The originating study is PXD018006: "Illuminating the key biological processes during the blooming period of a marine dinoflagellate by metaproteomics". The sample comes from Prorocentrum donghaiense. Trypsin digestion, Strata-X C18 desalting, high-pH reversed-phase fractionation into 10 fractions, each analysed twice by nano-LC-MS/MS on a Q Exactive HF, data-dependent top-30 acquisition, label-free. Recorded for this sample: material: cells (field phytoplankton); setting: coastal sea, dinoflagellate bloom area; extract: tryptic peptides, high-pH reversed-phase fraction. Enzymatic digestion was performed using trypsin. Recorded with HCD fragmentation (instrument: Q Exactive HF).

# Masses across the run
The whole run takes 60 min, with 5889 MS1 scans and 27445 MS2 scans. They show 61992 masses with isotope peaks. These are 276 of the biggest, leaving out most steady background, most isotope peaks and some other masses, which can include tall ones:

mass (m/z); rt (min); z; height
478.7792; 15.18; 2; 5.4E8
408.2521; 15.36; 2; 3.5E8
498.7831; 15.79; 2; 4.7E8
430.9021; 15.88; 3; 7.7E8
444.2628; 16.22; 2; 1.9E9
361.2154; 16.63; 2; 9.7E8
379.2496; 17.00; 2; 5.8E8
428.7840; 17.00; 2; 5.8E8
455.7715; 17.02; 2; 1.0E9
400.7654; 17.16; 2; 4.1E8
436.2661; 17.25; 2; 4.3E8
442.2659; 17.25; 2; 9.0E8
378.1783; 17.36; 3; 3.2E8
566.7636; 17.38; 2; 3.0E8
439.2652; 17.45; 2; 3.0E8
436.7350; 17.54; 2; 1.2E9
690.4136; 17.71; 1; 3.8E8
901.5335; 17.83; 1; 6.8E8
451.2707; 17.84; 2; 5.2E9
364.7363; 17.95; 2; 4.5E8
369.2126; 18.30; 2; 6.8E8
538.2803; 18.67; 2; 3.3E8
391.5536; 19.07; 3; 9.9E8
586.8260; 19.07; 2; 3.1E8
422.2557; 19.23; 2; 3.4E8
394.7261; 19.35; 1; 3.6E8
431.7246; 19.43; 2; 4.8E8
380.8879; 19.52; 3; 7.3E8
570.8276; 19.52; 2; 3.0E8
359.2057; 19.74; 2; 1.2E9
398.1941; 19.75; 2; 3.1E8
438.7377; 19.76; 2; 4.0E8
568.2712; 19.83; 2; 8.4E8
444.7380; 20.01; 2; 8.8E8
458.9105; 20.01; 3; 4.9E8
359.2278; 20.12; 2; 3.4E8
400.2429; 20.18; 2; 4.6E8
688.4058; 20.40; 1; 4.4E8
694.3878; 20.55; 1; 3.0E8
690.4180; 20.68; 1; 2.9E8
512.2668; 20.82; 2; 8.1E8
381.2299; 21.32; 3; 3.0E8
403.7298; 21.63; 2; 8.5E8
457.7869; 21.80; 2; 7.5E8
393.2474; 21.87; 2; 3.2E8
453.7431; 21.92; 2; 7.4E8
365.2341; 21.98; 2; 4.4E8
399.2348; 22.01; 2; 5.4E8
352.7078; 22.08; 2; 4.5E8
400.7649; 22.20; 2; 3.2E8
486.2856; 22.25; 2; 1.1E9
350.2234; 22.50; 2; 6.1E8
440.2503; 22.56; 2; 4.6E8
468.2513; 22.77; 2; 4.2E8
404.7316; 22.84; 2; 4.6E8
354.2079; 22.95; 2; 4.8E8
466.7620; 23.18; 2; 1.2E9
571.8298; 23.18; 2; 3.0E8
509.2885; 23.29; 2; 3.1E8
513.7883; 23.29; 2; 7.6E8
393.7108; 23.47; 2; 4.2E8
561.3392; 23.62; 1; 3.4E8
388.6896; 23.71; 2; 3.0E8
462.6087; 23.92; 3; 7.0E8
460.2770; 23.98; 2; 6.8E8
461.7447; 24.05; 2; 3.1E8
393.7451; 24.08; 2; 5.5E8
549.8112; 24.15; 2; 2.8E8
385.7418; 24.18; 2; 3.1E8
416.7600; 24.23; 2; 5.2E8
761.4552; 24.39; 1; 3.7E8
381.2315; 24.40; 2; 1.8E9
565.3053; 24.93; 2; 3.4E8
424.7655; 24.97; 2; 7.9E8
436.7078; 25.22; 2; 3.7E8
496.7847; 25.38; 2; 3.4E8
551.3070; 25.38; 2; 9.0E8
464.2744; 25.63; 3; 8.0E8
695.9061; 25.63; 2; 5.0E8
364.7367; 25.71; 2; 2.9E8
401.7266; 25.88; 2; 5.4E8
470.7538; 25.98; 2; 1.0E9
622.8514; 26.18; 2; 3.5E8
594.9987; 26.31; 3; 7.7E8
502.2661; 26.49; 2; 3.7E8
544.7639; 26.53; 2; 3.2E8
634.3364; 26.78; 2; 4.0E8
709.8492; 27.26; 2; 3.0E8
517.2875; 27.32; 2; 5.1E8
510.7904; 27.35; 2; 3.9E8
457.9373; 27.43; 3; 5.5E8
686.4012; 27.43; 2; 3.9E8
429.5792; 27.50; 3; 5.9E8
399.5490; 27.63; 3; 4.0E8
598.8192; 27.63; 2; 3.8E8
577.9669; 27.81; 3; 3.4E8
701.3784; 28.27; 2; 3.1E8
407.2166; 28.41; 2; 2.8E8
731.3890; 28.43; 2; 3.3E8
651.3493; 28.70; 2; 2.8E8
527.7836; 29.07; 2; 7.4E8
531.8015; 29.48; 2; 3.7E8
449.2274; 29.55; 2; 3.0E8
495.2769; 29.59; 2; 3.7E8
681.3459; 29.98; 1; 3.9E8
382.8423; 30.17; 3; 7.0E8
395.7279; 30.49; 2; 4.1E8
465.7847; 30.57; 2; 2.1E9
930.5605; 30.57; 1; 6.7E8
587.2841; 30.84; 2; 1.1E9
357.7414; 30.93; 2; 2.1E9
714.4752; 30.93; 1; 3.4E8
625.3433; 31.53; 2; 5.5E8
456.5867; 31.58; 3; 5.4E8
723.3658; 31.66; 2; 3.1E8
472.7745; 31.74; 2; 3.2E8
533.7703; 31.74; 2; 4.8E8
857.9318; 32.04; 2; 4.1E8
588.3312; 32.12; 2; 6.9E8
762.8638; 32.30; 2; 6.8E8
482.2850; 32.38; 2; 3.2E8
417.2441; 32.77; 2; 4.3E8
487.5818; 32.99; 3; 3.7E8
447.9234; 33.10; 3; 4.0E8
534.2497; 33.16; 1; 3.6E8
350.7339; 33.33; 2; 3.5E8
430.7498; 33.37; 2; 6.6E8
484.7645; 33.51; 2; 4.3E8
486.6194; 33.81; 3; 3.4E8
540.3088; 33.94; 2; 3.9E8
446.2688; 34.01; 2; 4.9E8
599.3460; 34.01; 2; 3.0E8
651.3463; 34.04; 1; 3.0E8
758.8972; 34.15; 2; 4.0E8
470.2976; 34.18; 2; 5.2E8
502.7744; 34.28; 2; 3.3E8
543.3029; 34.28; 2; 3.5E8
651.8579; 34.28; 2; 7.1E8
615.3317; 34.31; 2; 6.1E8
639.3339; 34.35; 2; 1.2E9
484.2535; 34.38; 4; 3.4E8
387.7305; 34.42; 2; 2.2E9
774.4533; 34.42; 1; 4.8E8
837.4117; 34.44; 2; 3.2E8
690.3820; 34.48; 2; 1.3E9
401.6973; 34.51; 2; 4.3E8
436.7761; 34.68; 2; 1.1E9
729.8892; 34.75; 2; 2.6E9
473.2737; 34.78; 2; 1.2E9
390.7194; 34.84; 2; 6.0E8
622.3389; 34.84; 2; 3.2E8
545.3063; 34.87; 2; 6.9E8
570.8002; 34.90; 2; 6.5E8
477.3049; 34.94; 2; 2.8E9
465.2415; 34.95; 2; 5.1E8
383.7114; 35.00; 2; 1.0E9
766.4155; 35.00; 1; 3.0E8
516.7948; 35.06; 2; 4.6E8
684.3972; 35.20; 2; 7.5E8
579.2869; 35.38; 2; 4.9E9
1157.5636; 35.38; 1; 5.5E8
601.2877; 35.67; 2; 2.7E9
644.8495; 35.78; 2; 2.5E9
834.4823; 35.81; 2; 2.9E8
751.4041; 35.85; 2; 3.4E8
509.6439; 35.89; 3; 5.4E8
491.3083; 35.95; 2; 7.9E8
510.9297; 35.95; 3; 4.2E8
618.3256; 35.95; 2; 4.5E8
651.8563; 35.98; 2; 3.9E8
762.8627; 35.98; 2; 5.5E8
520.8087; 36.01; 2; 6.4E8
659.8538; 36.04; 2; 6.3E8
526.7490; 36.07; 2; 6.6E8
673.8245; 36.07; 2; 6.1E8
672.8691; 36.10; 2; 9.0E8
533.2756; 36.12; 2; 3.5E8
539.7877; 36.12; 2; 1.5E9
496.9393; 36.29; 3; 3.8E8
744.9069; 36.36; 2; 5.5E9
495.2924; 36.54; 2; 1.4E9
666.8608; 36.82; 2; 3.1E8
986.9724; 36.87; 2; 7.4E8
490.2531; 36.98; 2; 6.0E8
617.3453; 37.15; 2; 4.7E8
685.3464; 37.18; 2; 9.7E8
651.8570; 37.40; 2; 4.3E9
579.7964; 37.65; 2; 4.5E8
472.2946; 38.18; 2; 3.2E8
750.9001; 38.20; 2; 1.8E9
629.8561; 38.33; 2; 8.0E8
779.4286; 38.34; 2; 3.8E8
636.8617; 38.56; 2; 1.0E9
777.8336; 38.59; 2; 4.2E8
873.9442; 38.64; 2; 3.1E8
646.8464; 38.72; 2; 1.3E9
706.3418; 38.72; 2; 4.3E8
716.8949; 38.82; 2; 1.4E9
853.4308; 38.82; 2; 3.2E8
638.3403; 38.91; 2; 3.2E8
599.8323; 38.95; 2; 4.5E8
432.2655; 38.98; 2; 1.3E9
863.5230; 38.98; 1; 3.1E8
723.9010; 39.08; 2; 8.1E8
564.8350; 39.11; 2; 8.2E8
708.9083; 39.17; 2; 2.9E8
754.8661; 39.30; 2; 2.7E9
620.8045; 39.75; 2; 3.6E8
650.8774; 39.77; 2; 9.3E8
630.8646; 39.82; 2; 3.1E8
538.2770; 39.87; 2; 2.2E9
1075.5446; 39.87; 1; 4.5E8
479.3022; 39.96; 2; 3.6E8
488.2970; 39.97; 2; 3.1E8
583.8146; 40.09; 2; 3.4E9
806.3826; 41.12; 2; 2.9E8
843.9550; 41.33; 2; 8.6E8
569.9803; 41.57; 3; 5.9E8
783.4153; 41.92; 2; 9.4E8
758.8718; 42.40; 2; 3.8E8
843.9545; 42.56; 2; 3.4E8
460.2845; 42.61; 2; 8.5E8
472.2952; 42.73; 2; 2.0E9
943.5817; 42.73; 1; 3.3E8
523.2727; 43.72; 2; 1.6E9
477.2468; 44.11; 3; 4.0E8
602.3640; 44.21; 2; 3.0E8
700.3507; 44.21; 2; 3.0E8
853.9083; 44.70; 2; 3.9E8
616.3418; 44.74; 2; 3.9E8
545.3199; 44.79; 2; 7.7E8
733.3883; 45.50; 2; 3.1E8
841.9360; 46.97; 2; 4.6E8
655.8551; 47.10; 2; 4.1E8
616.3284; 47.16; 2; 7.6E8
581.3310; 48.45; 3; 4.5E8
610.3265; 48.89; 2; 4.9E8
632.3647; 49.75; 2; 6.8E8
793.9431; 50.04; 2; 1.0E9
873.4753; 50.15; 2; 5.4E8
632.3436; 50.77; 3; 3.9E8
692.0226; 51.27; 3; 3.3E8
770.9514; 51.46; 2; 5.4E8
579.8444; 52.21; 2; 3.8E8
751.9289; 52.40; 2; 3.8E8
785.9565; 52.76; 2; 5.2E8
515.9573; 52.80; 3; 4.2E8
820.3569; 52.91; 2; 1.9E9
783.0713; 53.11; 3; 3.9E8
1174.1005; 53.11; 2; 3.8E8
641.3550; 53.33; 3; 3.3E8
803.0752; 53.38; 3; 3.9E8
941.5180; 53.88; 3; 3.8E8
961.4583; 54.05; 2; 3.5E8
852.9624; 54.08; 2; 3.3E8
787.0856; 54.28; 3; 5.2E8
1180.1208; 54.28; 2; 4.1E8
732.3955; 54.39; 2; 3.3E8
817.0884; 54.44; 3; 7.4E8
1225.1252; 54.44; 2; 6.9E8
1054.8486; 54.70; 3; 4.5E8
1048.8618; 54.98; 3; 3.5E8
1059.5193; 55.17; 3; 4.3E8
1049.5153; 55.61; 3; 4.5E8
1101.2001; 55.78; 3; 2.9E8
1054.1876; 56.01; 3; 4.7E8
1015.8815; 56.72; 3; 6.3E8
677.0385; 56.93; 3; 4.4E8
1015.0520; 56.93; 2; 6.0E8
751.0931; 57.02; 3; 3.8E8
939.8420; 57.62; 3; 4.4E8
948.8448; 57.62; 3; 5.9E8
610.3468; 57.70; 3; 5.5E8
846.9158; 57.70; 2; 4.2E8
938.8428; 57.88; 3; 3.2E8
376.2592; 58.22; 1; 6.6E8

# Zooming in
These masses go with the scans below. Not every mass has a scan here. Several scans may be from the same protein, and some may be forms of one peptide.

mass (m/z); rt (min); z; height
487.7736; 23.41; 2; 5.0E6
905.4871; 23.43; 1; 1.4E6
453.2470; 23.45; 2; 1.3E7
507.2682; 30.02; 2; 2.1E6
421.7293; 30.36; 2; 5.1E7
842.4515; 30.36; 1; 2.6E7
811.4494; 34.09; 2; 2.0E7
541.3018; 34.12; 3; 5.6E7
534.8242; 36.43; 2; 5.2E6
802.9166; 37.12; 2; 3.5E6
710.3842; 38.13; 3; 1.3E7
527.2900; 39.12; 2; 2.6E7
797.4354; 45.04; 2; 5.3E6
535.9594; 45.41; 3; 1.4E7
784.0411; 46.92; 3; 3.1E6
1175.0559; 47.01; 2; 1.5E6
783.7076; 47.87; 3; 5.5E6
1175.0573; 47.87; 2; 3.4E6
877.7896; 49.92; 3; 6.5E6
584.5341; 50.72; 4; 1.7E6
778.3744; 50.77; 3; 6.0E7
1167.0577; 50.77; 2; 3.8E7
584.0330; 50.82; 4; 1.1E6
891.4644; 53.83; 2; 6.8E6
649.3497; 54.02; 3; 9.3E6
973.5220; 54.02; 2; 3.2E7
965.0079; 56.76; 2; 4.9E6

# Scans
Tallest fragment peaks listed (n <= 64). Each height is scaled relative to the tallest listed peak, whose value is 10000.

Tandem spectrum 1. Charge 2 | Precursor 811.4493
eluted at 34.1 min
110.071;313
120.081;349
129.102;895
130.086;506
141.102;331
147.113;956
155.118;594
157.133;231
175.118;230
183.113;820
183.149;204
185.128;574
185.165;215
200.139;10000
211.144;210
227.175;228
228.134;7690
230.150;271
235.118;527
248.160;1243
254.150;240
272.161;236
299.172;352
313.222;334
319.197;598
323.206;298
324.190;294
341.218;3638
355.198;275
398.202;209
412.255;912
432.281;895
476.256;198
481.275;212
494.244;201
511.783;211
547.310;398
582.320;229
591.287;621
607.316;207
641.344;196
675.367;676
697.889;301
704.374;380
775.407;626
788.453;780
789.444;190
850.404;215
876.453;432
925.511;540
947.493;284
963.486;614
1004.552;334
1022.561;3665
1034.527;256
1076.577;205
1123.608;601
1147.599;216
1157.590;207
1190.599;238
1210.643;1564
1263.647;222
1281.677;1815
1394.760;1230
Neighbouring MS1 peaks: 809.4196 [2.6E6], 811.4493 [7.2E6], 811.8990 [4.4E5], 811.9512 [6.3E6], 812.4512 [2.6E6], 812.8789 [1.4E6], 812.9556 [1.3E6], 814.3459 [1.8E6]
Sequence: NILASTPHLQDLATK
Certainty: 99%
Protein: EIF-4F 25 kDa subunit (PCOR1329_LOCUS19298, A0ABN9RBG2, Prorocentrum cordatum)
Peak annotations: imm(H) (110.07), y1-H2O (129.10), y1-NH3 (130.09), y1 (147.11), int LA-CO (157.13), int LA (185.13), a2 (200.14), int IL (227.18), b2 (228.13), y2-H2O (230.15), int PH (235.12), y2 (248.16), int LAS-H2O (254.15), int LAS (272.16), a3 (313.22), y3 (319.20), b3-H2O (323.21), b3-NH3 (324.19), b3 (341.22), b4 (412.26), y4 (432.28), b5-H2O (481.28), y9^2 (511.78), y5 (547.31), b6-H2O (582.32), int PHLQD (591.29), y12^2 (641.34), y6 (675.37), y13^2 (697.89), int PHLQDL (704.37), y7 (788.45), y8 (925.51), y9-H2O (1004.55), y9 (1022.56), y10 (1123.61), y11 (1210.64), y12 (1281.68), y13 (1394.76)

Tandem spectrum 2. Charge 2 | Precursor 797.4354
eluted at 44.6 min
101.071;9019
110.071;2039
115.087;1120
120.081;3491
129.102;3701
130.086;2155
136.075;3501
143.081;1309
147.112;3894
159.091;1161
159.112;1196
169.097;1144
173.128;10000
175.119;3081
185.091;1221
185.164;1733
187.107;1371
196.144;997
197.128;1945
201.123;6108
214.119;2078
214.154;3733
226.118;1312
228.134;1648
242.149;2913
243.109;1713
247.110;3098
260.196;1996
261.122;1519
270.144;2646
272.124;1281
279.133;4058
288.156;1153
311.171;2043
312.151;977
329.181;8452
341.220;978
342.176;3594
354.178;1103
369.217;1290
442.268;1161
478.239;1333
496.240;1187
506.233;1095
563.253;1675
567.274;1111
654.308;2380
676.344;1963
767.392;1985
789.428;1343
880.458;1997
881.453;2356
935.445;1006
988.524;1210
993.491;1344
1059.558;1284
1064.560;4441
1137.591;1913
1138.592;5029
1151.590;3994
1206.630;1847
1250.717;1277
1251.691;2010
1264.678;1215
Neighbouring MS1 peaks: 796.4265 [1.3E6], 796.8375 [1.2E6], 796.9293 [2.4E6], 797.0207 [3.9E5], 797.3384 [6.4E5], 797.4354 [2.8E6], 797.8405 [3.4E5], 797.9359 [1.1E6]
Sequence: [Gln->pyro-Glu]-QVASHGIIGM[Oxidation]LEVIK
Certainty: 90%
Protein: Uncharacterized protein (PCOR1329_LOCUS59124, A0ABN9VMJ2, Prorocentrum cordatum)
Peak annotations: imm(Q) (101.07), imm(H) (110.07), y1-H2O (129.10), y1-NH3 (130.09), y1 (147.11), y2 (260.20), a5 (478.24), b5 (506.23), b6 (563.25), b7 (676.34), b8 (789.43), b10 (993.49)

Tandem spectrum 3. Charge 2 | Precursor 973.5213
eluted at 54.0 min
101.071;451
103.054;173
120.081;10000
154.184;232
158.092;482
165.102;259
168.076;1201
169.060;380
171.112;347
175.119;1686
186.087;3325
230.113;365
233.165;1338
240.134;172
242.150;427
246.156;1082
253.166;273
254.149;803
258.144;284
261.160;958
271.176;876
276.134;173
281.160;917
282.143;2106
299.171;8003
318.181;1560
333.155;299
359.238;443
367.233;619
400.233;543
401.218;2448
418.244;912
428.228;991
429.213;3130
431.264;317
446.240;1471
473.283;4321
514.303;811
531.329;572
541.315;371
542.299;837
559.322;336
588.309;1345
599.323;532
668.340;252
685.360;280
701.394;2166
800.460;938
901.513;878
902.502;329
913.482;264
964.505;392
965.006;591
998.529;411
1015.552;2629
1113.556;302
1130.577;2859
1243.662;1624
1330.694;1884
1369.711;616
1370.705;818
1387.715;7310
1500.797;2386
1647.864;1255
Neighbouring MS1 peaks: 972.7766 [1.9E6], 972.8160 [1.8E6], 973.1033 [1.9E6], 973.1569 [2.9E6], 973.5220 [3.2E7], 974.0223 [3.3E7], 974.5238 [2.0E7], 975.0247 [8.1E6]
Sequence: QGLFLGSLDNTVLDNIAR
Certainty: 99%
Protein: Glutamate-1-semialdehyde 2,1-aminomutase (PCOR1329_LOCUS57380, A0ABN9VEP5, Prorocentrum cordatum)
Peak annotations: a1 (101.07), imm(F) (120.08), a2 (158.09), b2-H2O (168.08), b2-NH3 (169.06), int GL (171.11), y1 (175.12), b2 (186.09), int LF-CO (233.17), int LGS-H2O (240.13), y2 (246.16), int LGS (258.14), int LF (261.16), a3 (271.18), b3-H2O (281.16), b3-NH3 (282.14), b3 (299.17), int GLF (318.18), y3 (359.24), a4 (418.24), b4-H2O (428.23), b4-NH3 (429.21), int GLFL (431.26), b4 (446.24), y4 (473.28), a5 (531.33), b5-H2O (541.32), b5-NH3 (542.30), b5 (559.32), y5 (588.31), b6-NH3 (599.32), b7-H2O (685.36), y6 (701.39), y7 (800.46), y8 (901.51), b9-H2O (913.48), parent-NH3^2 (965.01), y9-NH3 (998.53), y9 (1015.55), y10-NH3 (1113.56), y10 (1130.58), y11 (1243.66), y12 (1330.69), y13-H2O (1369.71), y13-H2O isotope (1370.71), y13 (1387.72), y14 (1500.80), y15 (1647.86)

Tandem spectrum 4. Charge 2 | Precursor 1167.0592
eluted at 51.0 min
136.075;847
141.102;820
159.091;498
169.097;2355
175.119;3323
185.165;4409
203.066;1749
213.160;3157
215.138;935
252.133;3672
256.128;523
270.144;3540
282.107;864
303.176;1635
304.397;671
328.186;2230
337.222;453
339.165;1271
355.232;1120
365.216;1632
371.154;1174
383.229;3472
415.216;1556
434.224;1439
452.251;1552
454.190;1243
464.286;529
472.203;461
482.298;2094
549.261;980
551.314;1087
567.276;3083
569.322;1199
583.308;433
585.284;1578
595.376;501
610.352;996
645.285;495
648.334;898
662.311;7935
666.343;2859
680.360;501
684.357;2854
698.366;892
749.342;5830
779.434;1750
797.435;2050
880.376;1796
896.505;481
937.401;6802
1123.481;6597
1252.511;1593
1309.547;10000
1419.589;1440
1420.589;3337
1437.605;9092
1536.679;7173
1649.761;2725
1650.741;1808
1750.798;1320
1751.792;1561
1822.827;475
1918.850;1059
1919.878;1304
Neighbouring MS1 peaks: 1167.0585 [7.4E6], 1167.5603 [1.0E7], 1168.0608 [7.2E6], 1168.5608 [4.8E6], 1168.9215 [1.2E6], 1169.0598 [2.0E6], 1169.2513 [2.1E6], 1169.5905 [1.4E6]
Sequence: LVDSPATLVQGEWGMSPMMQR
Certainty: 99%
Protein: Histidine kinase/HSP90-like ATPase domain-containing protein (PCOR1329_LOCUS72176, A0ABN9X1L7, Prorocentrum cordatum)
Peak annotations: int PA-CO (141.10), imm(W) (159.09), int PA (169.10), y1 (175.12), a2 (185.17), int DS (203.07), b2 (213.16), int TL (215.14), int PAT-H2O (252.13), int SPA (256.13), int PAT (270.14), y2 (303.18), b3 (328.19), int DSPA (371.15), int PATL (383.23), b4 (415.22), y3 (434.22), int PATLV (482.30), b6 (583.31), int PATLVQ (610.35), y5-NH3 (645.29), y5 (662.31), b7-H2O (666.34), b7 (684.36), y6 (749.34), b8-H2O (779.43), b8 (797.44), y7 (880.38), b9 (896.51), y8 (937.40), y9 (1123.48), y10 (1252.51), y11 (1309.55), y12-H2O (1419.59), y12-NH3 (1420.59), y12 (1437.61), y13 (1536.68), y14 (1649.76), y15 (1750.80), y15 isotope (1751.79)

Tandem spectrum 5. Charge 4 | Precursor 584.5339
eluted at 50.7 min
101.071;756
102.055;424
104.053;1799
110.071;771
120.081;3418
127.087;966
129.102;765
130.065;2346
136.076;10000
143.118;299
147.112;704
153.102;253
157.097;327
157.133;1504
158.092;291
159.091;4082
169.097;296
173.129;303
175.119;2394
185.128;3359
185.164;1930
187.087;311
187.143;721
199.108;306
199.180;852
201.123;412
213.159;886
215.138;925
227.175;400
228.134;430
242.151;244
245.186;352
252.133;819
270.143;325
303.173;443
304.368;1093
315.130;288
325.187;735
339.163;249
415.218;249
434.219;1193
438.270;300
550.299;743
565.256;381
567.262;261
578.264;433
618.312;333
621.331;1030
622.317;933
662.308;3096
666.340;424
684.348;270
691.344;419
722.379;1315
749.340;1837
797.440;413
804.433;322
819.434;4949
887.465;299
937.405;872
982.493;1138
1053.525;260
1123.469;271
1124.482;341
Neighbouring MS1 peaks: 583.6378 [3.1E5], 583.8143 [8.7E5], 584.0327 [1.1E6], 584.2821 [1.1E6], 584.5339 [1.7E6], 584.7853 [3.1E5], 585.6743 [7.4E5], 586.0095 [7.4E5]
Sequence: LVDSPATLVQGEWGMSPMMQR via the M+2 peak
Certainty: 98%
Protein: Histidine kinase/HSP90-like ATPase domain-containing protein (PCOR1329_LOCUS72176, A0ABN9X1L7, Prorocentrum cordatum)
Peak annotations: imm(Q) (101.07), imm(E) (102.06), imm(M) (104.05), y1-NH3 (158.09), imm(W) (159.09), y1 (175.12), a2 (185.16), b2 (213.16), int PAT-H2O (252.13), int PAT (270.14), y2 (303.17), int QGE (315.13), b4 (415.22), y3 (434.22), y4 (565.26), y5 (662.31), b7-H2O (666.34), b7 (684.35), y6 (749.34), b8 (797.44), y8 (937.41), y9 (1123.47), y9 isotope (1124.48)

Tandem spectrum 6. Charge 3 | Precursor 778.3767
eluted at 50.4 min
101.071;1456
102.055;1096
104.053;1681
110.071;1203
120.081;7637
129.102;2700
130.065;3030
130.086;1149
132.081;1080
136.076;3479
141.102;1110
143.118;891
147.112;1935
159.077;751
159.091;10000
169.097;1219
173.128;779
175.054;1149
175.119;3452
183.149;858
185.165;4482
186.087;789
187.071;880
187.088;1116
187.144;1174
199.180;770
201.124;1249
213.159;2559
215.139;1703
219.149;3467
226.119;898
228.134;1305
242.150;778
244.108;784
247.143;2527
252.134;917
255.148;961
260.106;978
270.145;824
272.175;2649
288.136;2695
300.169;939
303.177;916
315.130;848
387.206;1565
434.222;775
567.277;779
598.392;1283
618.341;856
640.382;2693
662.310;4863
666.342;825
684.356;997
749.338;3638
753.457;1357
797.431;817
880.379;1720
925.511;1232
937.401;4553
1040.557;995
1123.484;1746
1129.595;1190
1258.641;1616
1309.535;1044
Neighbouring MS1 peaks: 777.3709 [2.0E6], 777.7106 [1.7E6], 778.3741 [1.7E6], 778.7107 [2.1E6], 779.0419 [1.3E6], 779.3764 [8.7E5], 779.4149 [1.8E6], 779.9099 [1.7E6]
Same neutral mass as scan 4, at another charge. Recurring here: scan 4's y2, y3, y5, y6, y7, y8, y9 and y11.
Sequence: LVDSPATLVQGEWGMSPMMQR
Certainty: 99%
Protein: Histidine kinase/HSP90-like ATPase domain-containing protein (PCOR1329_LOCUS72176, A0ABN9X1L7, Prorocentrum cordatum)
Peak annotations: imm(Q) (101.07), imm(E) (102.06), imm(M) (104.05), imm(W) (159.09), y1 (175.12), a2 (185.17), b2 (213.16), int PAT-H2O (252.13), int PAT (270.15), y2 (303.18), int QGE (315.13), y3 (434.22), y5 (662.31), b7-H2O (666.34), b7 (684.36), y6 (749.34), b8 (797.43), y7 (880.38), y8 (937.40), y9 (1123.48), y11 (1309.54)

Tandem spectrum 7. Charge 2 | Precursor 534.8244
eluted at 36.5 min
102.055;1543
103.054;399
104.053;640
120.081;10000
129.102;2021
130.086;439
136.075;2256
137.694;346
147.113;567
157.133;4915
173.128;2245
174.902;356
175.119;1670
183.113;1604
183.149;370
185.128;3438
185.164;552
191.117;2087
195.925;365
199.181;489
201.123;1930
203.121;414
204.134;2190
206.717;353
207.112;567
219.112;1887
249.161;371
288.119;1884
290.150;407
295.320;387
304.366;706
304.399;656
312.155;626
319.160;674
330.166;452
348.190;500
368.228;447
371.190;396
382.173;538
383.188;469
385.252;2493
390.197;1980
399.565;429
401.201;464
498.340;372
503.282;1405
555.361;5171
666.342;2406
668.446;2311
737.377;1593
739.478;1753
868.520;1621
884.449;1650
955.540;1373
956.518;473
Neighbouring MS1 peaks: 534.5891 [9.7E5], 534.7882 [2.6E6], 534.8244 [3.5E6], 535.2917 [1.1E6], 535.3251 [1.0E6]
Sequence: LSEALGLPLR
Certainty: 99%
Protein: Peptidase M1 leukotriene A4 hydrolase/aminopeptidase C-terminal domain-containing protein (PCOR1329_LOCUS33243, A0ABN9SWF6, Prorocentrum cordatum)
Peak annotations: imm(E) (102.06), a2 (173.13), y1 (175.12), b2-H2O (183.11), b2 (201.12), int SEA (288.12), b3-H2O (312.16), b3 (330.17), y3-NH3 (368.23), int EALG (371.19), b4-H2O (383.19), y3 (385.25), b4 (401.20), y4 (498.34), y5 (555.36), y6 (668.45), y7 (739.48), y8 (868.52)

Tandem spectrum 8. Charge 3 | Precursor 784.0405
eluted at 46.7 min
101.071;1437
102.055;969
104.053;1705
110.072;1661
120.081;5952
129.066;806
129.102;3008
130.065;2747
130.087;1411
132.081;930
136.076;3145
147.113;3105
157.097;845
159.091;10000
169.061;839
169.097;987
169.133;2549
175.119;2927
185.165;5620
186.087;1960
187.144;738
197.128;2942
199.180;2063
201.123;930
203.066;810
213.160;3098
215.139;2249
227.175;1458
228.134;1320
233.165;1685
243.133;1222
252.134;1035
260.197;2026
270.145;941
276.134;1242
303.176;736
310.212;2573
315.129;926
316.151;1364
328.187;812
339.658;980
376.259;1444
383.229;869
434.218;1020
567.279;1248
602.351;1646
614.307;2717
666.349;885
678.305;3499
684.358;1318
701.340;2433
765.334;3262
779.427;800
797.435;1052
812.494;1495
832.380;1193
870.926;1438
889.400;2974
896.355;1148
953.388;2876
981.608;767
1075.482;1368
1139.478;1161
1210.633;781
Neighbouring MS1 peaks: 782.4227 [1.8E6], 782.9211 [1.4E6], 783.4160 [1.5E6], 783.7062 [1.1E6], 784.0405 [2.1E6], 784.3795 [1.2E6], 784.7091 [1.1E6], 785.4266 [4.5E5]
Sequence: LVDSPATLVQGEWGMSPM[Oxidation]MQR via the M+1 peak
Certainty: 90%
Alternatives: LVDSPATLVQGEWGMSP[Oxidation]MMQR via the M+1 peak (5%)
Localization is not certain.
Protein: Histidine kinase/HSP90-like ATPase domain-containing protein (PCOR1329_LOCUS72176, A0ABN9X1L7, Prorocentrum cordatum)
Peak annotations under the best match: imm(Q) (101.07), imm(E) (102.06), imm(M) (104.05), imm(W) (159.09), y1 (175.12), a2 (185.17), b2 (213.16), int PAT-H2O (252.13), int PAT (270.15), y2 (303.18), int QGE (315.13), b3 (328.19), y5^2 (339.66), int PATL (383.23), y3 (434.22), y5-CH4SO (614.31), b7-H2O (666.35), y5 (678.31), b7 (684.36), y6-CH4SO (701.34), y6 (765.33), b8-H2O (779.43), b8 (797.44), y7-CH4SO (832.38), y8-CH4SO (889.40), y8 (953.39), y9-CH4SO (1075.48), y9 (1139.48), b12 (1210.63)

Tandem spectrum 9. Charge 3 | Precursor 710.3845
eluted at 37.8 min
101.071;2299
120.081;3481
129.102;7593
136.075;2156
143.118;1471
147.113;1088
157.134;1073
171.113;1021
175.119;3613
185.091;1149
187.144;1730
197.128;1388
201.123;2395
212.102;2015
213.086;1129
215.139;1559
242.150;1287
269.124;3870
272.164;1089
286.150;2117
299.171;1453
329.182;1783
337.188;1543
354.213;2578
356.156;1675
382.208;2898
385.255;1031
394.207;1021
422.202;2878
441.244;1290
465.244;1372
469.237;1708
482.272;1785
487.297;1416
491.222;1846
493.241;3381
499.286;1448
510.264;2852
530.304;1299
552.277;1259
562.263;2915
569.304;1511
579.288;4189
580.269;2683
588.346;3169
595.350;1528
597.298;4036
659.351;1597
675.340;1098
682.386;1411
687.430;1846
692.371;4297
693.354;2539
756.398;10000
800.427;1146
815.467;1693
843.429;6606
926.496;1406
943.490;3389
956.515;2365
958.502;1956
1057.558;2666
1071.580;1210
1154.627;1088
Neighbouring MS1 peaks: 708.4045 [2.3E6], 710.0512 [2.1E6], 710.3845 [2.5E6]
Sequence: unidentified

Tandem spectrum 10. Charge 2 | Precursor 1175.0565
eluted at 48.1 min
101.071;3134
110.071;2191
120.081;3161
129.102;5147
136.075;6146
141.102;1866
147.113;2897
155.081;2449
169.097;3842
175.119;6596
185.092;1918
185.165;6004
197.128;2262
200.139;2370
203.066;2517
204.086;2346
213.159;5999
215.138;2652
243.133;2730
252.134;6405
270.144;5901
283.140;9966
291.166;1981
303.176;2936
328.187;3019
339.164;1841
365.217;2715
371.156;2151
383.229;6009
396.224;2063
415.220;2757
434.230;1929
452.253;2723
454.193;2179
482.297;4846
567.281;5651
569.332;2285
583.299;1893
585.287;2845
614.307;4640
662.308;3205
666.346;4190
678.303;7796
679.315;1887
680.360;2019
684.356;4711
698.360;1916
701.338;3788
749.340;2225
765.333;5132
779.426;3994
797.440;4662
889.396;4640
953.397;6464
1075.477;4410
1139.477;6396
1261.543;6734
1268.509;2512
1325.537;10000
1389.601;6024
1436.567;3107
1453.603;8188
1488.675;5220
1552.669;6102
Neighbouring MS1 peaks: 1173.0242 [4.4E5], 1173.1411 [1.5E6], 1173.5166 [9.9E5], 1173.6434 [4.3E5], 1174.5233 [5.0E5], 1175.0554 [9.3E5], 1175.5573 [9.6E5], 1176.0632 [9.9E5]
Sequence: LVDSPATLVQGEWGMSPM[Oxidation]MQR
Certainty: 40%
Alternatives: LVDSPATLVQGEWGMSPMM[Oxidation]QR (35%); LVDSPATLVQGEWGM[Oxidation]SPMMQR (20%)
Localization is not certain.
Protein: Histidine kinase/HSP90-like ATPase domain-containing protein (PCOR1329_LOCUS72176, A0ABN9X1L7, Prorocentrum cordatum)
Peak annotations under the best match: imm(Q) (101.07), y1 (175.12), a2 (185.17), b2 (213.16), int PAT-H2O (252.13), int PAT (270.14), y2 (303.18), b3 (328.19), int DSPA (371.16), int PATL (383.23), b4 (415.22), int PATLV (482.30), b6 (583.30), y5-CH4SO (614.31), b7-H2O (666.35), y5 (678.30), b7 (684.36), y6-CH4SO (701.34), y6 (765.33), b8-H2O (779.43), b8 (797.44), y8-CH4SO (889.40), y8 (953.40), y9-CH4SO (1075.48), y9 (1139.48), y11-CH4SO (1261.54), y10 (1268.51), y11 (1325.54), y12-CH4SO (1389.60), y12-NH3 (1436.57), y12 (1453.60), y13-CH4SO (1488.68), y13 (1552.67)

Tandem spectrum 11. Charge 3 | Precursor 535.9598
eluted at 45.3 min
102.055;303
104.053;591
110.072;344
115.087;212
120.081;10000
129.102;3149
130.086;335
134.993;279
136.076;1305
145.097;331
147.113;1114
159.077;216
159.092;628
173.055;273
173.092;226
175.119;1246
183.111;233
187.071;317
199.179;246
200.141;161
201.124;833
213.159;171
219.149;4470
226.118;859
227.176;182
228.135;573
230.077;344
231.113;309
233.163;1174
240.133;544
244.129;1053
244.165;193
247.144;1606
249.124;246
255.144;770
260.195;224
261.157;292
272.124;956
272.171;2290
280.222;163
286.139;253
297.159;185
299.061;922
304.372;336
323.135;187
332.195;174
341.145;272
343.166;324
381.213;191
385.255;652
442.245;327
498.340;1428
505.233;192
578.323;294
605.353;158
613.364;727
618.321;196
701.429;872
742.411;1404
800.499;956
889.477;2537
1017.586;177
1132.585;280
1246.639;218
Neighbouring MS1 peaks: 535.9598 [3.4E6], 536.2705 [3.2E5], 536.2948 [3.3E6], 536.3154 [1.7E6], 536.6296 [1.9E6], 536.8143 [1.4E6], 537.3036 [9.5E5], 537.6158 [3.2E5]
Sequence: VFINDKFEDLIPR
Certainty: 99%
Protein: Histidine kinase/HSP90-like ATPase domain-containing protein (PCOR1329_LOCUS72176, A0ABN9X1L7, Prorocentrum cordatum)
Peak annotations: imm(E) (102.06), imm(F) (120.08), y1 (175.12), int LI-CO (199.18), int IN-CO (200.14), a2 (219.15), int LI (227.18), int IN (228.14), int ND (230.08), int FI-CO (233.16), int DK (244.13), b2 (247.14), y2-NH3 (255.14), int FI (261.16), y2 (272.17), y3 (385.26), y4 (498.34), y5 (613.36), y6 (742.41), y7 (889.48), y10 (1246.64)

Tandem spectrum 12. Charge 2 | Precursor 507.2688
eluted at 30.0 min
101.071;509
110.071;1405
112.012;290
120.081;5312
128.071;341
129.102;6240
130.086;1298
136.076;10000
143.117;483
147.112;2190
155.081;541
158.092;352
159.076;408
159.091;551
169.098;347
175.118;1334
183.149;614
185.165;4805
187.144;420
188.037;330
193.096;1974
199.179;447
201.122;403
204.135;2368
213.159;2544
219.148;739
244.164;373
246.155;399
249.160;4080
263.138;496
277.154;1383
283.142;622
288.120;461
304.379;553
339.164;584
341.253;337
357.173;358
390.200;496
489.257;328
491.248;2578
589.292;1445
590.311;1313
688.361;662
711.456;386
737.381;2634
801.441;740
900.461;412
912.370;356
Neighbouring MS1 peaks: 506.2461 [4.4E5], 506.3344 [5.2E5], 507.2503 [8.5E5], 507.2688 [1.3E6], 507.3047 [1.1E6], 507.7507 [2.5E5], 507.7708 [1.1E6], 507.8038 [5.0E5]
Sequence: IYFVTGEGK
Certainty: 99%
Protein: Histidine kinase/HSP90-like ATPase domain-containing protein (PCOR1329_LOCUS72176, A0ABN9X1L7, Prorocentrum cordatum)
Peak annotations: imm(F) (120.08), y1-H2O (129.10), y1-NH3 (130.09), imm(Y) (136.08), y1 (147.11), int TG (159.08), int VT (201.12), y2 (204.14), a2 (249.16), b2 (277.15), int TGE (288.12), y4 (390.20), y5 (491.25), y6 (590.31), y7 (737.38), y8 (900.46)

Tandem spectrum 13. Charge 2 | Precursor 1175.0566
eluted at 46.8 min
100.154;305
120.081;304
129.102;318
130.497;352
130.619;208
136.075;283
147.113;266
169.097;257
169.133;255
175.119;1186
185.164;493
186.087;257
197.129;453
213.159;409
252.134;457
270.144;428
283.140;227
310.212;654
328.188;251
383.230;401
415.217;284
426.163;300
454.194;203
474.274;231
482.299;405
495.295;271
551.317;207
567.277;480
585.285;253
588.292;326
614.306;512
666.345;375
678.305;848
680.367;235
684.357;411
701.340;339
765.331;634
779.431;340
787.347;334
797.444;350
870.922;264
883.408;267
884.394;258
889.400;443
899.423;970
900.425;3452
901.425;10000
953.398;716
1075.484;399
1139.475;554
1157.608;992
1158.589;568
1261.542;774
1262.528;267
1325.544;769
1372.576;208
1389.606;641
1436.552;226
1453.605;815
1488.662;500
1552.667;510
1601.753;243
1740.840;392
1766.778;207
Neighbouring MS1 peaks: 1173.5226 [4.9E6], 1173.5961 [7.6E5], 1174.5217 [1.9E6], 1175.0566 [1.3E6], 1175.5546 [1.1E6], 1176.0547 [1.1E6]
Against scan 6, the neutral mass is about 15.99 Da heavier. Recurring here: that scan's b2, b7, b8 and y1. Shifted by that mass: that scan's y5 to 678.31, y6 to 765.33, y8 to 953.40, y9 to 1139.48, y11 to 1325.54.
Sequence: LVDSPATLVQGEWGMSPM[Oxidation]MQR
Certainty: 50%
Alternatives: LVDSPATLVQGEWGMSPMM[Oxidation]QR (45%)
Localization is not certain.
Protein: Histidine kinase/HSP90-like ATPase domain-containing protein (PCOR1329_LOCUS72176, A0ABN9X1L7, Prorocentrum cordatum)
Peak annotations under the best match: y1 (175.12), a2 (185.16), b2 (213.16), int PAT-H2O (252.13), int PAT (270.14), b3 (328.19), int PATL (383.23), b4 (415.22), int PATLV (482.30), y5-CH4SO (614.31), b7-H2O (666.35), y5 (678.31), b7 (684.36), y6-CH4SO (701.34), y6 (765.33), b8-H2O (779.43), b8 (797.44), y8-CH4SO (889.40), y8 (953.40), y9-CH4SO (1075.48), y9 (1139.48), y11-CH4SO (1261.54), y11 (1325.54), y12-CH4SO (1389.61), y12-NH3 (1436.55), y12 (1453.61), y13-CH4SO (1488.66), y13 (1552.67), y14-CH4SO (1601.75), y15 (1766.78)

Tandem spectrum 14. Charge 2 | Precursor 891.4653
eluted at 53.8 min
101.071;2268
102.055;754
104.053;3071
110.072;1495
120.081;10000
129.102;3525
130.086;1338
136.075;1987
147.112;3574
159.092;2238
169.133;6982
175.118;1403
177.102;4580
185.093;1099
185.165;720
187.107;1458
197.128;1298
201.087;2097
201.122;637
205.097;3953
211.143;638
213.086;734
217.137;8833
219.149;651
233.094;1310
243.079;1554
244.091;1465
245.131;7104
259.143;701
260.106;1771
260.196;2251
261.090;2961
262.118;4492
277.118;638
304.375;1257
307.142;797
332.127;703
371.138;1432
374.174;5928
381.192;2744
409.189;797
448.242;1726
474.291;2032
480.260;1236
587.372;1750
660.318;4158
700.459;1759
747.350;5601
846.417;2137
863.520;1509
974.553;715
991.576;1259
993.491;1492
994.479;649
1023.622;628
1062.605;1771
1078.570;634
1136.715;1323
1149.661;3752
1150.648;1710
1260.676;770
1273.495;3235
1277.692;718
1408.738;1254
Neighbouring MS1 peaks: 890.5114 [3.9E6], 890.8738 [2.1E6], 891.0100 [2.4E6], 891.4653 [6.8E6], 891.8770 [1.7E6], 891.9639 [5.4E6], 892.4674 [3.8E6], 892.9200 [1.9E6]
Sequence: LMEMQSAQYLLDVIK
Certainty: 99%
Protein: EF-hand domain-containing protein (PCOR1329_LOCUS50445, A0ABN9US38, Prorocentrum cordatum)
Peak annotations: imm(Q) (101.07), imm(E) (102.06), imm(M) (104.05), y1-H2O (129.10), y1-NH3 (130.09), imm(Y) (136.08), y1 (147.11), a2 (217.14), b2 (245.13), y2 (260.20), b3 (374.17), y4 (474.29), y5 (587.37), y6 (700.46), y7 (863.52), y8-NH3 (974.55), y8 (991.58), y9 (1062.61), y10 (1149.66), y11-NH3 (1260.68), y11 (1277.69), y12 (1408.74)

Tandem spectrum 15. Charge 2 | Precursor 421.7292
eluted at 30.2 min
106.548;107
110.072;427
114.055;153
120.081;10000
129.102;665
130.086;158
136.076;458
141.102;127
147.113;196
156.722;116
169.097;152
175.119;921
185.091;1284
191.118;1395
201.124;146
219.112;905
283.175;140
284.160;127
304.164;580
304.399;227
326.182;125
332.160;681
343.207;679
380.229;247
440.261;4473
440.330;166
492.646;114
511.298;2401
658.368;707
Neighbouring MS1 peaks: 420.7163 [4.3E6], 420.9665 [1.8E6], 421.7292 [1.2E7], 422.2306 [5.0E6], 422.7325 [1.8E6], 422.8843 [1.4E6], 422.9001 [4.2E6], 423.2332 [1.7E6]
Sequence: [Acetyl]-AAFAPPAR
Certainty: 99%
Protein: Adenylosuccinate lyase (PCOR1329_LOCUS85455, A0ABN9YFJ4, Prorocentrum cordatum)
Peak annotations: b1 (114.06), imm(F) (120.08), int AP-CO (141.10), int AP (169.10), y1 (175.12), b2 (185.09), int AF-CO (191.12), int AF (219.11), a3 (304.16), y3-NH3 (326.18), b3 (332.16), y3 (343.21), y4 (440.26), y5 (511.30), y6 (658.37)

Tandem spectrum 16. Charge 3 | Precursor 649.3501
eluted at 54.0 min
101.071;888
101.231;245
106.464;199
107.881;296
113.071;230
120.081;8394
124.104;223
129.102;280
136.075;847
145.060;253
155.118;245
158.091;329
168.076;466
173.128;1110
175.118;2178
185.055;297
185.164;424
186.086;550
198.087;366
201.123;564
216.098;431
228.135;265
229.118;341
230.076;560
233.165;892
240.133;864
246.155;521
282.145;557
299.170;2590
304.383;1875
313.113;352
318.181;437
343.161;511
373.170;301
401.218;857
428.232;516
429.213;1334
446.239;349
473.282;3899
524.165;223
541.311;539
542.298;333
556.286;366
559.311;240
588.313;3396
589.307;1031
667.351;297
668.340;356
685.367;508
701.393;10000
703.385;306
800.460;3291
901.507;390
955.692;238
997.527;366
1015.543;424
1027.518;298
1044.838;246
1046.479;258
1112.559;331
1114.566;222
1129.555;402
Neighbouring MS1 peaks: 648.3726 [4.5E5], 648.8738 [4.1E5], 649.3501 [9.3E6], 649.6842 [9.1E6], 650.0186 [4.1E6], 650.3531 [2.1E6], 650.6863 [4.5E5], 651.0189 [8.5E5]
The same neutral mass as scan 3, in a different charge state and at about the same time. The peaks in common include scan 3's y1, y2, y4, y5, y6, y7, y8 and y9.
Sequence: QGLFLGSLDNTVLDNIAR
Certainty: 99%
Protein: Glutamate-1-semialdehyde 2,1-aminomutase (PCOR1329_LOCUS57380, A0ABN9VEP5, Prorocentrum cordatum)
Peak annotations: a1 (101.07), imm(F) (120.08), int GS (145.06), a2 (158.09), b2-H2O (168.08), int SL-CO (173.13), y1 (175.12), b2 (186.09), int NT-H2O (198.09), int SL (201.12), int NT (216.10), int NI (228.14), int LD (229.12), int DN (230.08), y2 (246.16), b3-NH3 (282.15), b3 (299.17), int GLF (318.18), int LDN (343.16), int GSLD (373.17), b4-H2O (428.23), b4-NH3 (429.21), b4 (446.24), y4 (473.28), b5-H2O (541.31), b5-NH3 (542.30), y5 (588.31), b7-H2O (685.37), y6 (701.39), y7 (800.46), y8 (901.51), y9 (1015.54), b10-H2O (1027.52), y10-H2O (1112.56), b11-NH3 (1129.56)

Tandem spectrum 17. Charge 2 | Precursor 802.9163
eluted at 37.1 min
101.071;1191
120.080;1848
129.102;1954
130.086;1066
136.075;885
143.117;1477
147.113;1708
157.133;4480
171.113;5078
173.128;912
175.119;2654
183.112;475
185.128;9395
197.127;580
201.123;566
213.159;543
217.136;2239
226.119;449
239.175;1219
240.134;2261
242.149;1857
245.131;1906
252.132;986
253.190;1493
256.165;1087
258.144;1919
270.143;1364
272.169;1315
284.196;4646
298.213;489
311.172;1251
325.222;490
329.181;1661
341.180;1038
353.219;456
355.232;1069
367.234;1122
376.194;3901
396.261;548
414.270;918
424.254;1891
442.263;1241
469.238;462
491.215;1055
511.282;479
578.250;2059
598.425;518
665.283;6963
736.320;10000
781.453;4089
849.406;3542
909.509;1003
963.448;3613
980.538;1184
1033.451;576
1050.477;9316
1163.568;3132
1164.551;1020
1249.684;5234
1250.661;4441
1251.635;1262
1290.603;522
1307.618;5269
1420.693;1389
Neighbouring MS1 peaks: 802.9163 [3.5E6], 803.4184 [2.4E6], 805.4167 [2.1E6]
Sequence: LALGSLSNLASSDSNR
Certainty: 99%
Protein: Armadillo repeat-containing protein 8 (PCOR1329_LOCUS37970, A0ABN9TDA3, Prorocentrum cordatum)
Peak annotations: int LG-CO (143.12), a2 (157.13), int LG (171.11), int SL-CO (173.13), y1 (175.12), int SL-H2O (183.11), b2 (185.13), int SL (201.12), int LGS-H2O (240.13), int ALG (242.15), int LGS (258.14), b3 (298.21), int ALGS (329.18), b4 (355.23), y3 (376.19), a5 (414.27), b5-H2O (424.25), b5 (442.26), y4 (491.22), y5 (578.25), y6 (665.28), y7 (736.32), y8 (849.41), y9 (963.45), y10-NH3 (1033.45), y10 (1050.48), y11 (1163.57), y13-NH3 (1290.60), y13 (1307.62), y14 (1420.69)

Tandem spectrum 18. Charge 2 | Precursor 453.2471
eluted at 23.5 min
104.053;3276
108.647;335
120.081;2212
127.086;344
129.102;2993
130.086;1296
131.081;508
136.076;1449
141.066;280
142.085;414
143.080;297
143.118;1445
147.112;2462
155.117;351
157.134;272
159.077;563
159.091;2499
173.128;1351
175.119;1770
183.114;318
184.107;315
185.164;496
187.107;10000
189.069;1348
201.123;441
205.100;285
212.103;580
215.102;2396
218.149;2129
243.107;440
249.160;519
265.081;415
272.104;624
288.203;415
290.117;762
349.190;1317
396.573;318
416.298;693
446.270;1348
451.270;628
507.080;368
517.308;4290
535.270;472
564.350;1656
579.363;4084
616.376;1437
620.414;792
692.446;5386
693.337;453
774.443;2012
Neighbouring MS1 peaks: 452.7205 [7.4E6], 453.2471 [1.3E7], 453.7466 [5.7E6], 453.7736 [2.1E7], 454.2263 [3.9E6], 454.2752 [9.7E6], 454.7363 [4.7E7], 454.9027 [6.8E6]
Sequence: MGTVASALR
Certainty: 99%
Protein: Uncharacterized protein (PCOR1329_LOCUS59124, A0ABN9VMJ2, Prorocentrum cordatum)
Peak annotations: imm(M) (104.05), y1 (175.12), b2 (189.07), b3-H2O (272.10), y2 (288.20), b3 (290.12), y4 (446.27), y5 (517.31), y6 (616.38), y8 (774.44)

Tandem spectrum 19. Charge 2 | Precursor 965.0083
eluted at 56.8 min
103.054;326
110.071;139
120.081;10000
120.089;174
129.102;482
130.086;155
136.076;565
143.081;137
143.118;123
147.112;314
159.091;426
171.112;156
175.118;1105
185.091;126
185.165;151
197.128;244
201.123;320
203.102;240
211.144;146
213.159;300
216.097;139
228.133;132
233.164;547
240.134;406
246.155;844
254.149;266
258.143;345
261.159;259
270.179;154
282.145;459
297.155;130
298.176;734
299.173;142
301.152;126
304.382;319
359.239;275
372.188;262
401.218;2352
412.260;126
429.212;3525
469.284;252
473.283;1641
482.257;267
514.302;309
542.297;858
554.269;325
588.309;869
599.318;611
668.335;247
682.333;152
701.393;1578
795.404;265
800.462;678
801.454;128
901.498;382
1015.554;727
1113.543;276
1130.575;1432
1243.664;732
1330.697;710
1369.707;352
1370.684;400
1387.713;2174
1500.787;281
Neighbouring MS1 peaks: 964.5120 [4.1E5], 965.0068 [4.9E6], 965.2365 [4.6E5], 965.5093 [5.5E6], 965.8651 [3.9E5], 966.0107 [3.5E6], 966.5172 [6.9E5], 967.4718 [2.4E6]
Compared with scan 3, this peptide measures about 17.03 Da lighter. The peaks in common include that scan's y6, y7, y9, y10, y11, y12, y13 and y14. Shifted by that mass: that scan's b3 to 282.15, b4 to 429.21, b5 to 542.30.
Sequence: [Gln->pyro-Glu]-QGLFLGSLDNTVLDNIAR
Certainty: 99%
Protein: Glutamate-1-semialdehyde 2,1-aminomutase (PCOR1329_LOCUS57380, A0ABN9VEP5, Prorocentrum cordatum)
Peak annotations: imm(F) (120.08), int GL-CO (143.12), int GL (171.11), y1 (175.12), int VL-CO (185.17), int SL (201.12), int VL (213.16), int NT (216.10), int NI (228.13), int LF-CO (233.16), int LGS-H2O (240.13), y2 (246.16), a3 (254.15), int LGS (258.14), int LF (261.16), b3 (282.15), int NIA (299.17), y3 (359.24), a4 (401.22), b4 (429.21), y4 (473.28), a5 (514.30), b5 (542.30), y5 (588.31), b6 (599.32), b7-H2O (668.34), y6 (701.39), y7 (800.46), y9 (1015.55), y10-NH3 (1113.54), y10 (1130.58), y11 (1243.66), y12 (1330.70), y13-H2O (1369.71), y13-NH3 (1370.68), y13 (1387.71), y14 (1500.79)

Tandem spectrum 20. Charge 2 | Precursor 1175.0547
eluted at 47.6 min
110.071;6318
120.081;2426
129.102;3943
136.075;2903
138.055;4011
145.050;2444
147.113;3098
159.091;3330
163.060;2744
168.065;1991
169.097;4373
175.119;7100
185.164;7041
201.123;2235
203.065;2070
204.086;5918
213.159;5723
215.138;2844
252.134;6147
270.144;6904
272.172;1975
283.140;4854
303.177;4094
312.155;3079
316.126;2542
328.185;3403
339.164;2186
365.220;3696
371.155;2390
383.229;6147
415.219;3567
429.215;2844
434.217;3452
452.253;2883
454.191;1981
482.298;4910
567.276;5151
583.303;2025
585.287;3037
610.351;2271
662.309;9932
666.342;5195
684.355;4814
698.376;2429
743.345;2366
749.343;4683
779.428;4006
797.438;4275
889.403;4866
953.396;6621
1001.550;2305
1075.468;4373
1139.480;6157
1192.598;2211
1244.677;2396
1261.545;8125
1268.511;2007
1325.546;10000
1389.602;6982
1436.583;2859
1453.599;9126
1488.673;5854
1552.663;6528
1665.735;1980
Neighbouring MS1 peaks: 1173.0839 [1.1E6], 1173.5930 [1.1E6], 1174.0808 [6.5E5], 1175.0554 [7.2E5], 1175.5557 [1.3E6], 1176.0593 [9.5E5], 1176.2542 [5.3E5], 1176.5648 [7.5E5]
Against scan 6, the neutral mass is about 15.99 Da heavier. The peaks in common include that scan's b2, b7, b8, y1, y2, y3, y5 and y6. Shifted by that mass: that scan's y8 to 953.40, y9 to 1139.48, y11 to 1325.55.
Sequence: LVDSPATLVQGEWGM[Oxidation]SPMMQR
Certainty: 99%
Protein: Histidine kinase/HSP90-like ATPase domain-containing protein (PCOR1329_LOCUS72176, A0ABN9X1L7, Prorocentrum cordatum)
Peak annotations: imm(W) (159.09), int PA (169.10), y1 (175.12), a2 (185.16), int DS (203.07), b2 (213.16), int TL (215.14), int PAT-H2O (252.13), int PAT (270.14), y2 (303.18), int EW (316.13), b3 (328.19), int DSPA (371.16), int PATL (383.23), b4 (415.22), y3 (434.22), int PATLV (482.30), b6 (583.30), int PATLVQ (610.35), y5 (662.31), b7-H2O (666.34), b7 (684.36), y6 (749.34), b8-H2O (779.43), b8 (797.44), y8-CH4SO (889.40), y8 (953.40), y9 (1139.48), y11-CH4SO (1261.55), y10 (1268.51), y11 (1325.55), y12-CH4SO (1389.60), y12-NH3 (1436.58), y12 (1453.60), y13-CH4SO (1488.67), y13 (1552.66), y14 (1665.74)

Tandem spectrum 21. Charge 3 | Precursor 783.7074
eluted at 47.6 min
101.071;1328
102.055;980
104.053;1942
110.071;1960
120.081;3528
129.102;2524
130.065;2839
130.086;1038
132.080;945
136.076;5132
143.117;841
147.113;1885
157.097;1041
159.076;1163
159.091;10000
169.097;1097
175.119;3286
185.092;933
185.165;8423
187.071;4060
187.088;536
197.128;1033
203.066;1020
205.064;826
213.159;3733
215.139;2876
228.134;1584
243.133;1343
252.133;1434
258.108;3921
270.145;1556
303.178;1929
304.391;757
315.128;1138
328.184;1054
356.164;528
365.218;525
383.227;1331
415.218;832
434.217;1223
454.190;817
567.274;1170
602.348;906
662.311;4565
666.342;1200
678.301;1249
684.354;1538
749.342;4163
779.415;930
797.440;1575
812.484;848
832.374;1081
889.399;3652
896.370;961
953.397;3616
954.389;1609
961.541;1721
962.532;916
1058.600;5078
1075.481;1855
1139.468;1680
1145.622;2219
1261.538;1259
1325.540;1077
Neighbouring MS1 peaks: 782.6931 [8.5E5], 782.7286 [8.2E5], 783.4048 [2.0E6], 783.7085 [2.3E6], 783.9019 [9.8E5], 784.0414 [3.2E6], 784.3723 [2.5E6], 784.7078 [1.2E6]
The same neutral mass as scan 20, at another charge and at about the same time. Recurring here: that scan's y1, y2, y3, y5, y6, y8, y9 and y11.
Sequence: LVDSPATLVQGEWGM[Oxidation]SPMMQR
Certainty: 99%
Protein: Histidine kinase/HSP90-like ATPase domain-containing protein (PCOR1329_LOCUS72176, A0ABN9X1L7, Prorocentrum cordatum)
Peak annotations: imm(Q) (101.07), imm(E) (102.06), imm(M) (104.05), int SP-CO (157.10), int GE-CO (159.08), imm(W) (159.09), int PA (169.10), y1 (175.12), int SP (185.09), a2 (185.17), int GE (187.07), int TL-H2O (197.13), int DS (203.07), int GM[Oxidation] (205.06), b2 (213.16), int TL (215.14), int VQ (228.13), int PAT-H2O (252.13), int PAT (270.15), y2 (303.18), int QGE (315.13), b3 (328.18), int PATL (383.23), b4 (415.22), y3 (434.22), y5 (662.31), b7-H2O (666.34), b7 (684.35), y6 (749.34), b8 (797.44), y7-CH4SO (832.37), y8-CH4SO (889.40), y7 (896.37), y8 (953.40), y9-CH4SO (1075.48), y9 (1139.47), y11-CH4SO (1261.54), y11 (1325.54)

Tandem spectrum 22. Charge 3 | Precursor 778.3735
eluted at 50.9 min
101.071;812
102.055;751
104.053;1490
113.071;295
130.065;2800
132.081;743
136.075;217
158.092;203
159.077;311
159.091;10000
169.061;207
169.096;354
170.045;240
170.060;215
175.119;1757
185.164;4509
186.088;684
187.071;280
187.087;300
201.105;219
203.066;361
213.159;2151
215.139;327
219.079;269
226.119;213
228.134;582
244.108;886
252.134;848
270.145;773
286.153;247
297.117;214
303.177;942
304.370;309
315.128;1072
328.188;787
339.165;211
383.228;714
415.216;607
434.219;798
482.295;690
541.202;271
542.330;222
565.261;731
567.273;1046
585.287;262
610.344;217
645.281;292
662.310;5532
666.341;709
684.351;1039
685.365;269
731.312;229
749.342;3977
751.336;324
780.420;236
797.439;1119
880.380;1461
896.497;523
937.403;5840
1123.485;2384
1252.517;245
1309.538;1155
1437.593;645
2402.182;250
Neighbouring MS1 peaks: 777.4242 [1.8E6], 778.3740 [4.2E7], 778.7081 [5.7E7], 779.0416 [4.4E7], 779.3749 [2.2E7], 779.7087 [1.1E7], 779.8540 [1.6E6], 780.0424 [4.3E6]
The same neutral mass as scan 4, at another charge and at about the same time. Shared peaks include scan 4's y5, y6, y7, y8, y9, y10, y11 and y12.
Sequence: LVDSPATLVQGEWGMSPMMQR
Certainty: 99%
Protein: Histidine kinase/HSP90-like ATPase domain-containing protein (PCOR1329_LOCUS72176, A0ABN9X1L7, Prorocentrum cordatum)
Peak annotations: imm(Q) (101.07), imm(E) (102.06), imm(M) (104.05), y1-NH3 (158.09), int GE-CO (159.08), imm(W) (159.09), int GE-H2O (169.06), int PA (169.10), y1 (175.12), a2 (185.16), int QG (186.09), int GE (187.07), int DS (203.07), b2 (213.16), int TL (215.14), int MS (219.08), int VQ (228.13), int WG (244.11), int PAT-H2O (252.13), int PAT (270.15), y2-NH3 (286.15), int QGE-H2O (297.12), y2 (303.18), int QGE (315.13), b3 (328.19), int PATL (383.23), b4 (415.22), y3 (434.22), int PATLV (482.30), y4 (565.26), y5-NH3 (645.28), y5 (662.31), b7-H2O (666.34), b7 (684.35), y6 (749.34), b8 (797.44), y7 (880.38), b9 (896.50), y8 (937.40), y9 (1123.49), y10 (1252.52), y11 (1309.54), y12 (1437.59)

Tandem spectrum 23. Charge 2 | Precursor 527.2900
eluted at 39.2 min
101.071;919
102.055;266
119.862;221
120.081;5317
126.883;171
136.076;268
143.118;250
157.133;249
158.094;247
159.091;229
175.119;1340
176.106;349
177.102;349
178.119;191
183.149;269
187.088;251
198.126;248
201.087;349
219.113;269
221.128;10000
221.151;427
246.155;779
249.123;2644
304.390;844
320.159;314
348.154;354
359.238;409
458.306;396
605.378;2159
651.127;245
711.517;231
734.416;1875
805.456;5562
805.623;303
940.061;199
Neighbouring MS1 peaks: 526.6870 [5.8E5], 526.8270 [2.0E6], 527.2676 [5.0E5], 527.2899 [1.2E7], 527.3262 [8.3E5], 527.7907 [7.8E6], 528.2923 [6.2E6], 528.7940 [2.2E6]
Sequence: TFAEFVIAR
Certainty: 99%
Protein: Uncharacterized protein (PCOR1329_LOCUS58647, A0ABN9VJJ8, Prorocentrum cordatum)
Peak annotations: imm(E) (102.06), imm(F) (120.08), y1-NH3 (158.09), y1 (175.12), int AE (201.09), int FA (219.11), a2 (221.13), y2 (246.16), b2 (249.12), b3 (320.16), int FAE (348.15), y3 (359.24), y4 (458.31), y5 (605.38), y6 (734.42), y7 (805.46)

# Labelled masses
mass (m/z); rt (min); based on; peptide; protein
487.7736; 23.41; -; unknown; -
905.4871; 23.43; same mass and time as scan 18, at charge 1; MGTVASALR; Uncharacterized protein (A0ABN9VMJ2)
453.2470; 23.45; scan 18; MGTVASALR; Uncharacterized protein (A0ABN9VMJ2)
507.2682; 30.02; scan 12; IYFVTGEGK; Histidine kinase/HSP90-like ATPase domain-containing protein (A0ABN9X1L7)
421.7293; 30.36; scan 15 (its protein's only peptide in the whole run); [Acetyl]-AAFAPPAR; Adenylosuccinate lyase (A0ABN9YFJ4) (rests on one peptide)
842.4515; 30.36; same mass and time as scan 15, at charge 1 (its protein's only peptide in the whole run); [Acetyl]-AAFAPPAR; Adenylosuccinate lyase (A0ABN9YFJ4) (rests on one peptide)
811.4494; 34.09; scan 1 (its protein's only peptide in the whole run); NILASTPHLQDLATK; EIF-4F 25 kDa subunit (A0ABN9RBG2) (rests on one peptide)
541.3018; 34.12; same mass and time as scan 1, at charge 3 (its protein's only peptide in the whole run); NILASTPHLQDLATK; EIF-4F 25 kDa subunit (A0ABN9RBG2) (rests on one peptide)
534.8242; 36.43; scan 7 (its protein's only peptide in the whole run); LSEALGLPLR; Peptidase M1 leukotriene A4 hydrolase/aminopeptidase C-terminal domain-containing protein (A0ABN9SWF6) (rests on one peptide)
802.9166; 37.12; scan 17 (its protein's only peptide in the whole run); LALGSLSNLASSDSNR; Armadillo repeat-containing protein 8 (A0ABN9TDA3) (rests on one peptide)
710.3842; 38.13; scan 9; unknown; -
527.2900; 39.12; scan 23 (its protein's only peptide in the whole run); TFAEFVIAR; Uncharacterized protein (A0ABN9VJJ8) (rests on one peptide)
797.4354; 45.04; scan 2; [Gln->pyro-Glu]-QVASHGIIGM[Oxidation]LEVIK; Uncharacterized protein (A0ABN9VMJ2)
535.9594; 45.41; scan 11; VFINDKFEDLIPR; Histidine kinase/HSP90-like ATPase domain-containing protein (A0ABN9X1L7)
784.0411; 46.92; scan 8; LVDSPATLVQGEWGMSPM[Oxidation]MQR via the M+1 peak (site uncertain); Histidine kinase/HSP90-like ATPase domain-containing protein (A0ABN9X1L7)
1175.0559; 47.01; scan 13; LVDSPATLVQGEWGMSPM[Oxidation]MQR (site uncertain); Histidine kinase/HSP90-like ATPase domain-containing protein (A0ABN9X1L7)
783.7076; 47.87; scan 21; LVDSPATLVQGEWGM[Oxidation]SPMMQR; Histidine kinase/HSP90-like ATPase domain-containing protein (A0ABN9X1L7)
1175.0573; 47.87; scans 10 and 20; LVDSPATLVQGEWGM[Oxidation]SPMMQR; Histidine kinase/HSP90-like ATPase domain-containing protein (A0ABN9X1L7)
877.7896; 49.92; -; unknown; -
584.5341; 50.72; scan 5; LVDSPATLVQGEWGMSPMMQR via the M+2 peak; Histidine kinase/HSP90-like ATPase domain-containing protein (A0ABN9X1L7)
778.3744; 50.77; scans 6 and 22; LVDSPATLVQGEWGMSPMMQR; Histidine kinase/HSP90-like ATPase domain-containing protein (A0ABN9X1L7)
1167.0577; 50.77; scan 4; LVDSPATLVQGEWGMSPMMQR; Histidine kinase/HSP90-like ATPase domain-containing protein (A0ABN9X1L7)
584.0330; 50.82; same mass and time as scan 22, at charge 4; LVDSPATLVQGEWGMSPMMQR; Histidine kinase/HSP90-like ATPase domain-containing protein (A0ABN9X1L7)
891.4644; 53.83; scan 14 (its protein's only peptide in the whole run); LMEMQSAQYLLDVIK; EF-hand domain-containing protein (A0ABN9US38) (rests on one peptide)
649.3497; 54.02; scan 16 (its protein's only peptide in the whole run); QGLFLGSLDNTVLDNIAR; Glutamate-1-semialdehyde 2,1-aminomutase (A0ABN9VEP5) (rests on one peptide)
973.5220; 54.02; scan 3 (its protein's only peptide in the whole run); QGLFLGSLDNTVLDNIAR; Glutamate-1-semialdehyde 2,1-aminomutase (A0ABN9VEP5) (rests on one peptide)
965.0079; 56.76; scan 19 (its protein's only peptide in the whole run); [Gln->pyro-Glu]-QGLFLGSLDNTVLDNIAR; Glutamate-1-semialdehyde 2,1-aminomutase (A0ABN9VEP5) (rests on one peptide)

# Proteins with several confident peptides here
- Scans 2 and 18: 2 peptides of Uncharacterized protein (PCOR1329_LOCUS59124, A0ABN9VMJ2, Prorocentrum cordatum). These scans cover residues 164-172 and 559-573 of its 694 residues.
- Scans 4, 5, 6, 8, 10, 11, 12, 13, 20, 21 and 22: 3 peptides of Histidine kinase/HSP90-like ATPase domain-containing protein (PCOR1329_LOCUS72176, A0ABN9X1L7, Prorocentrum cordatum). These scans cover residues 880-892, 1004-1012 and 1105-1125 of its 1226 residues.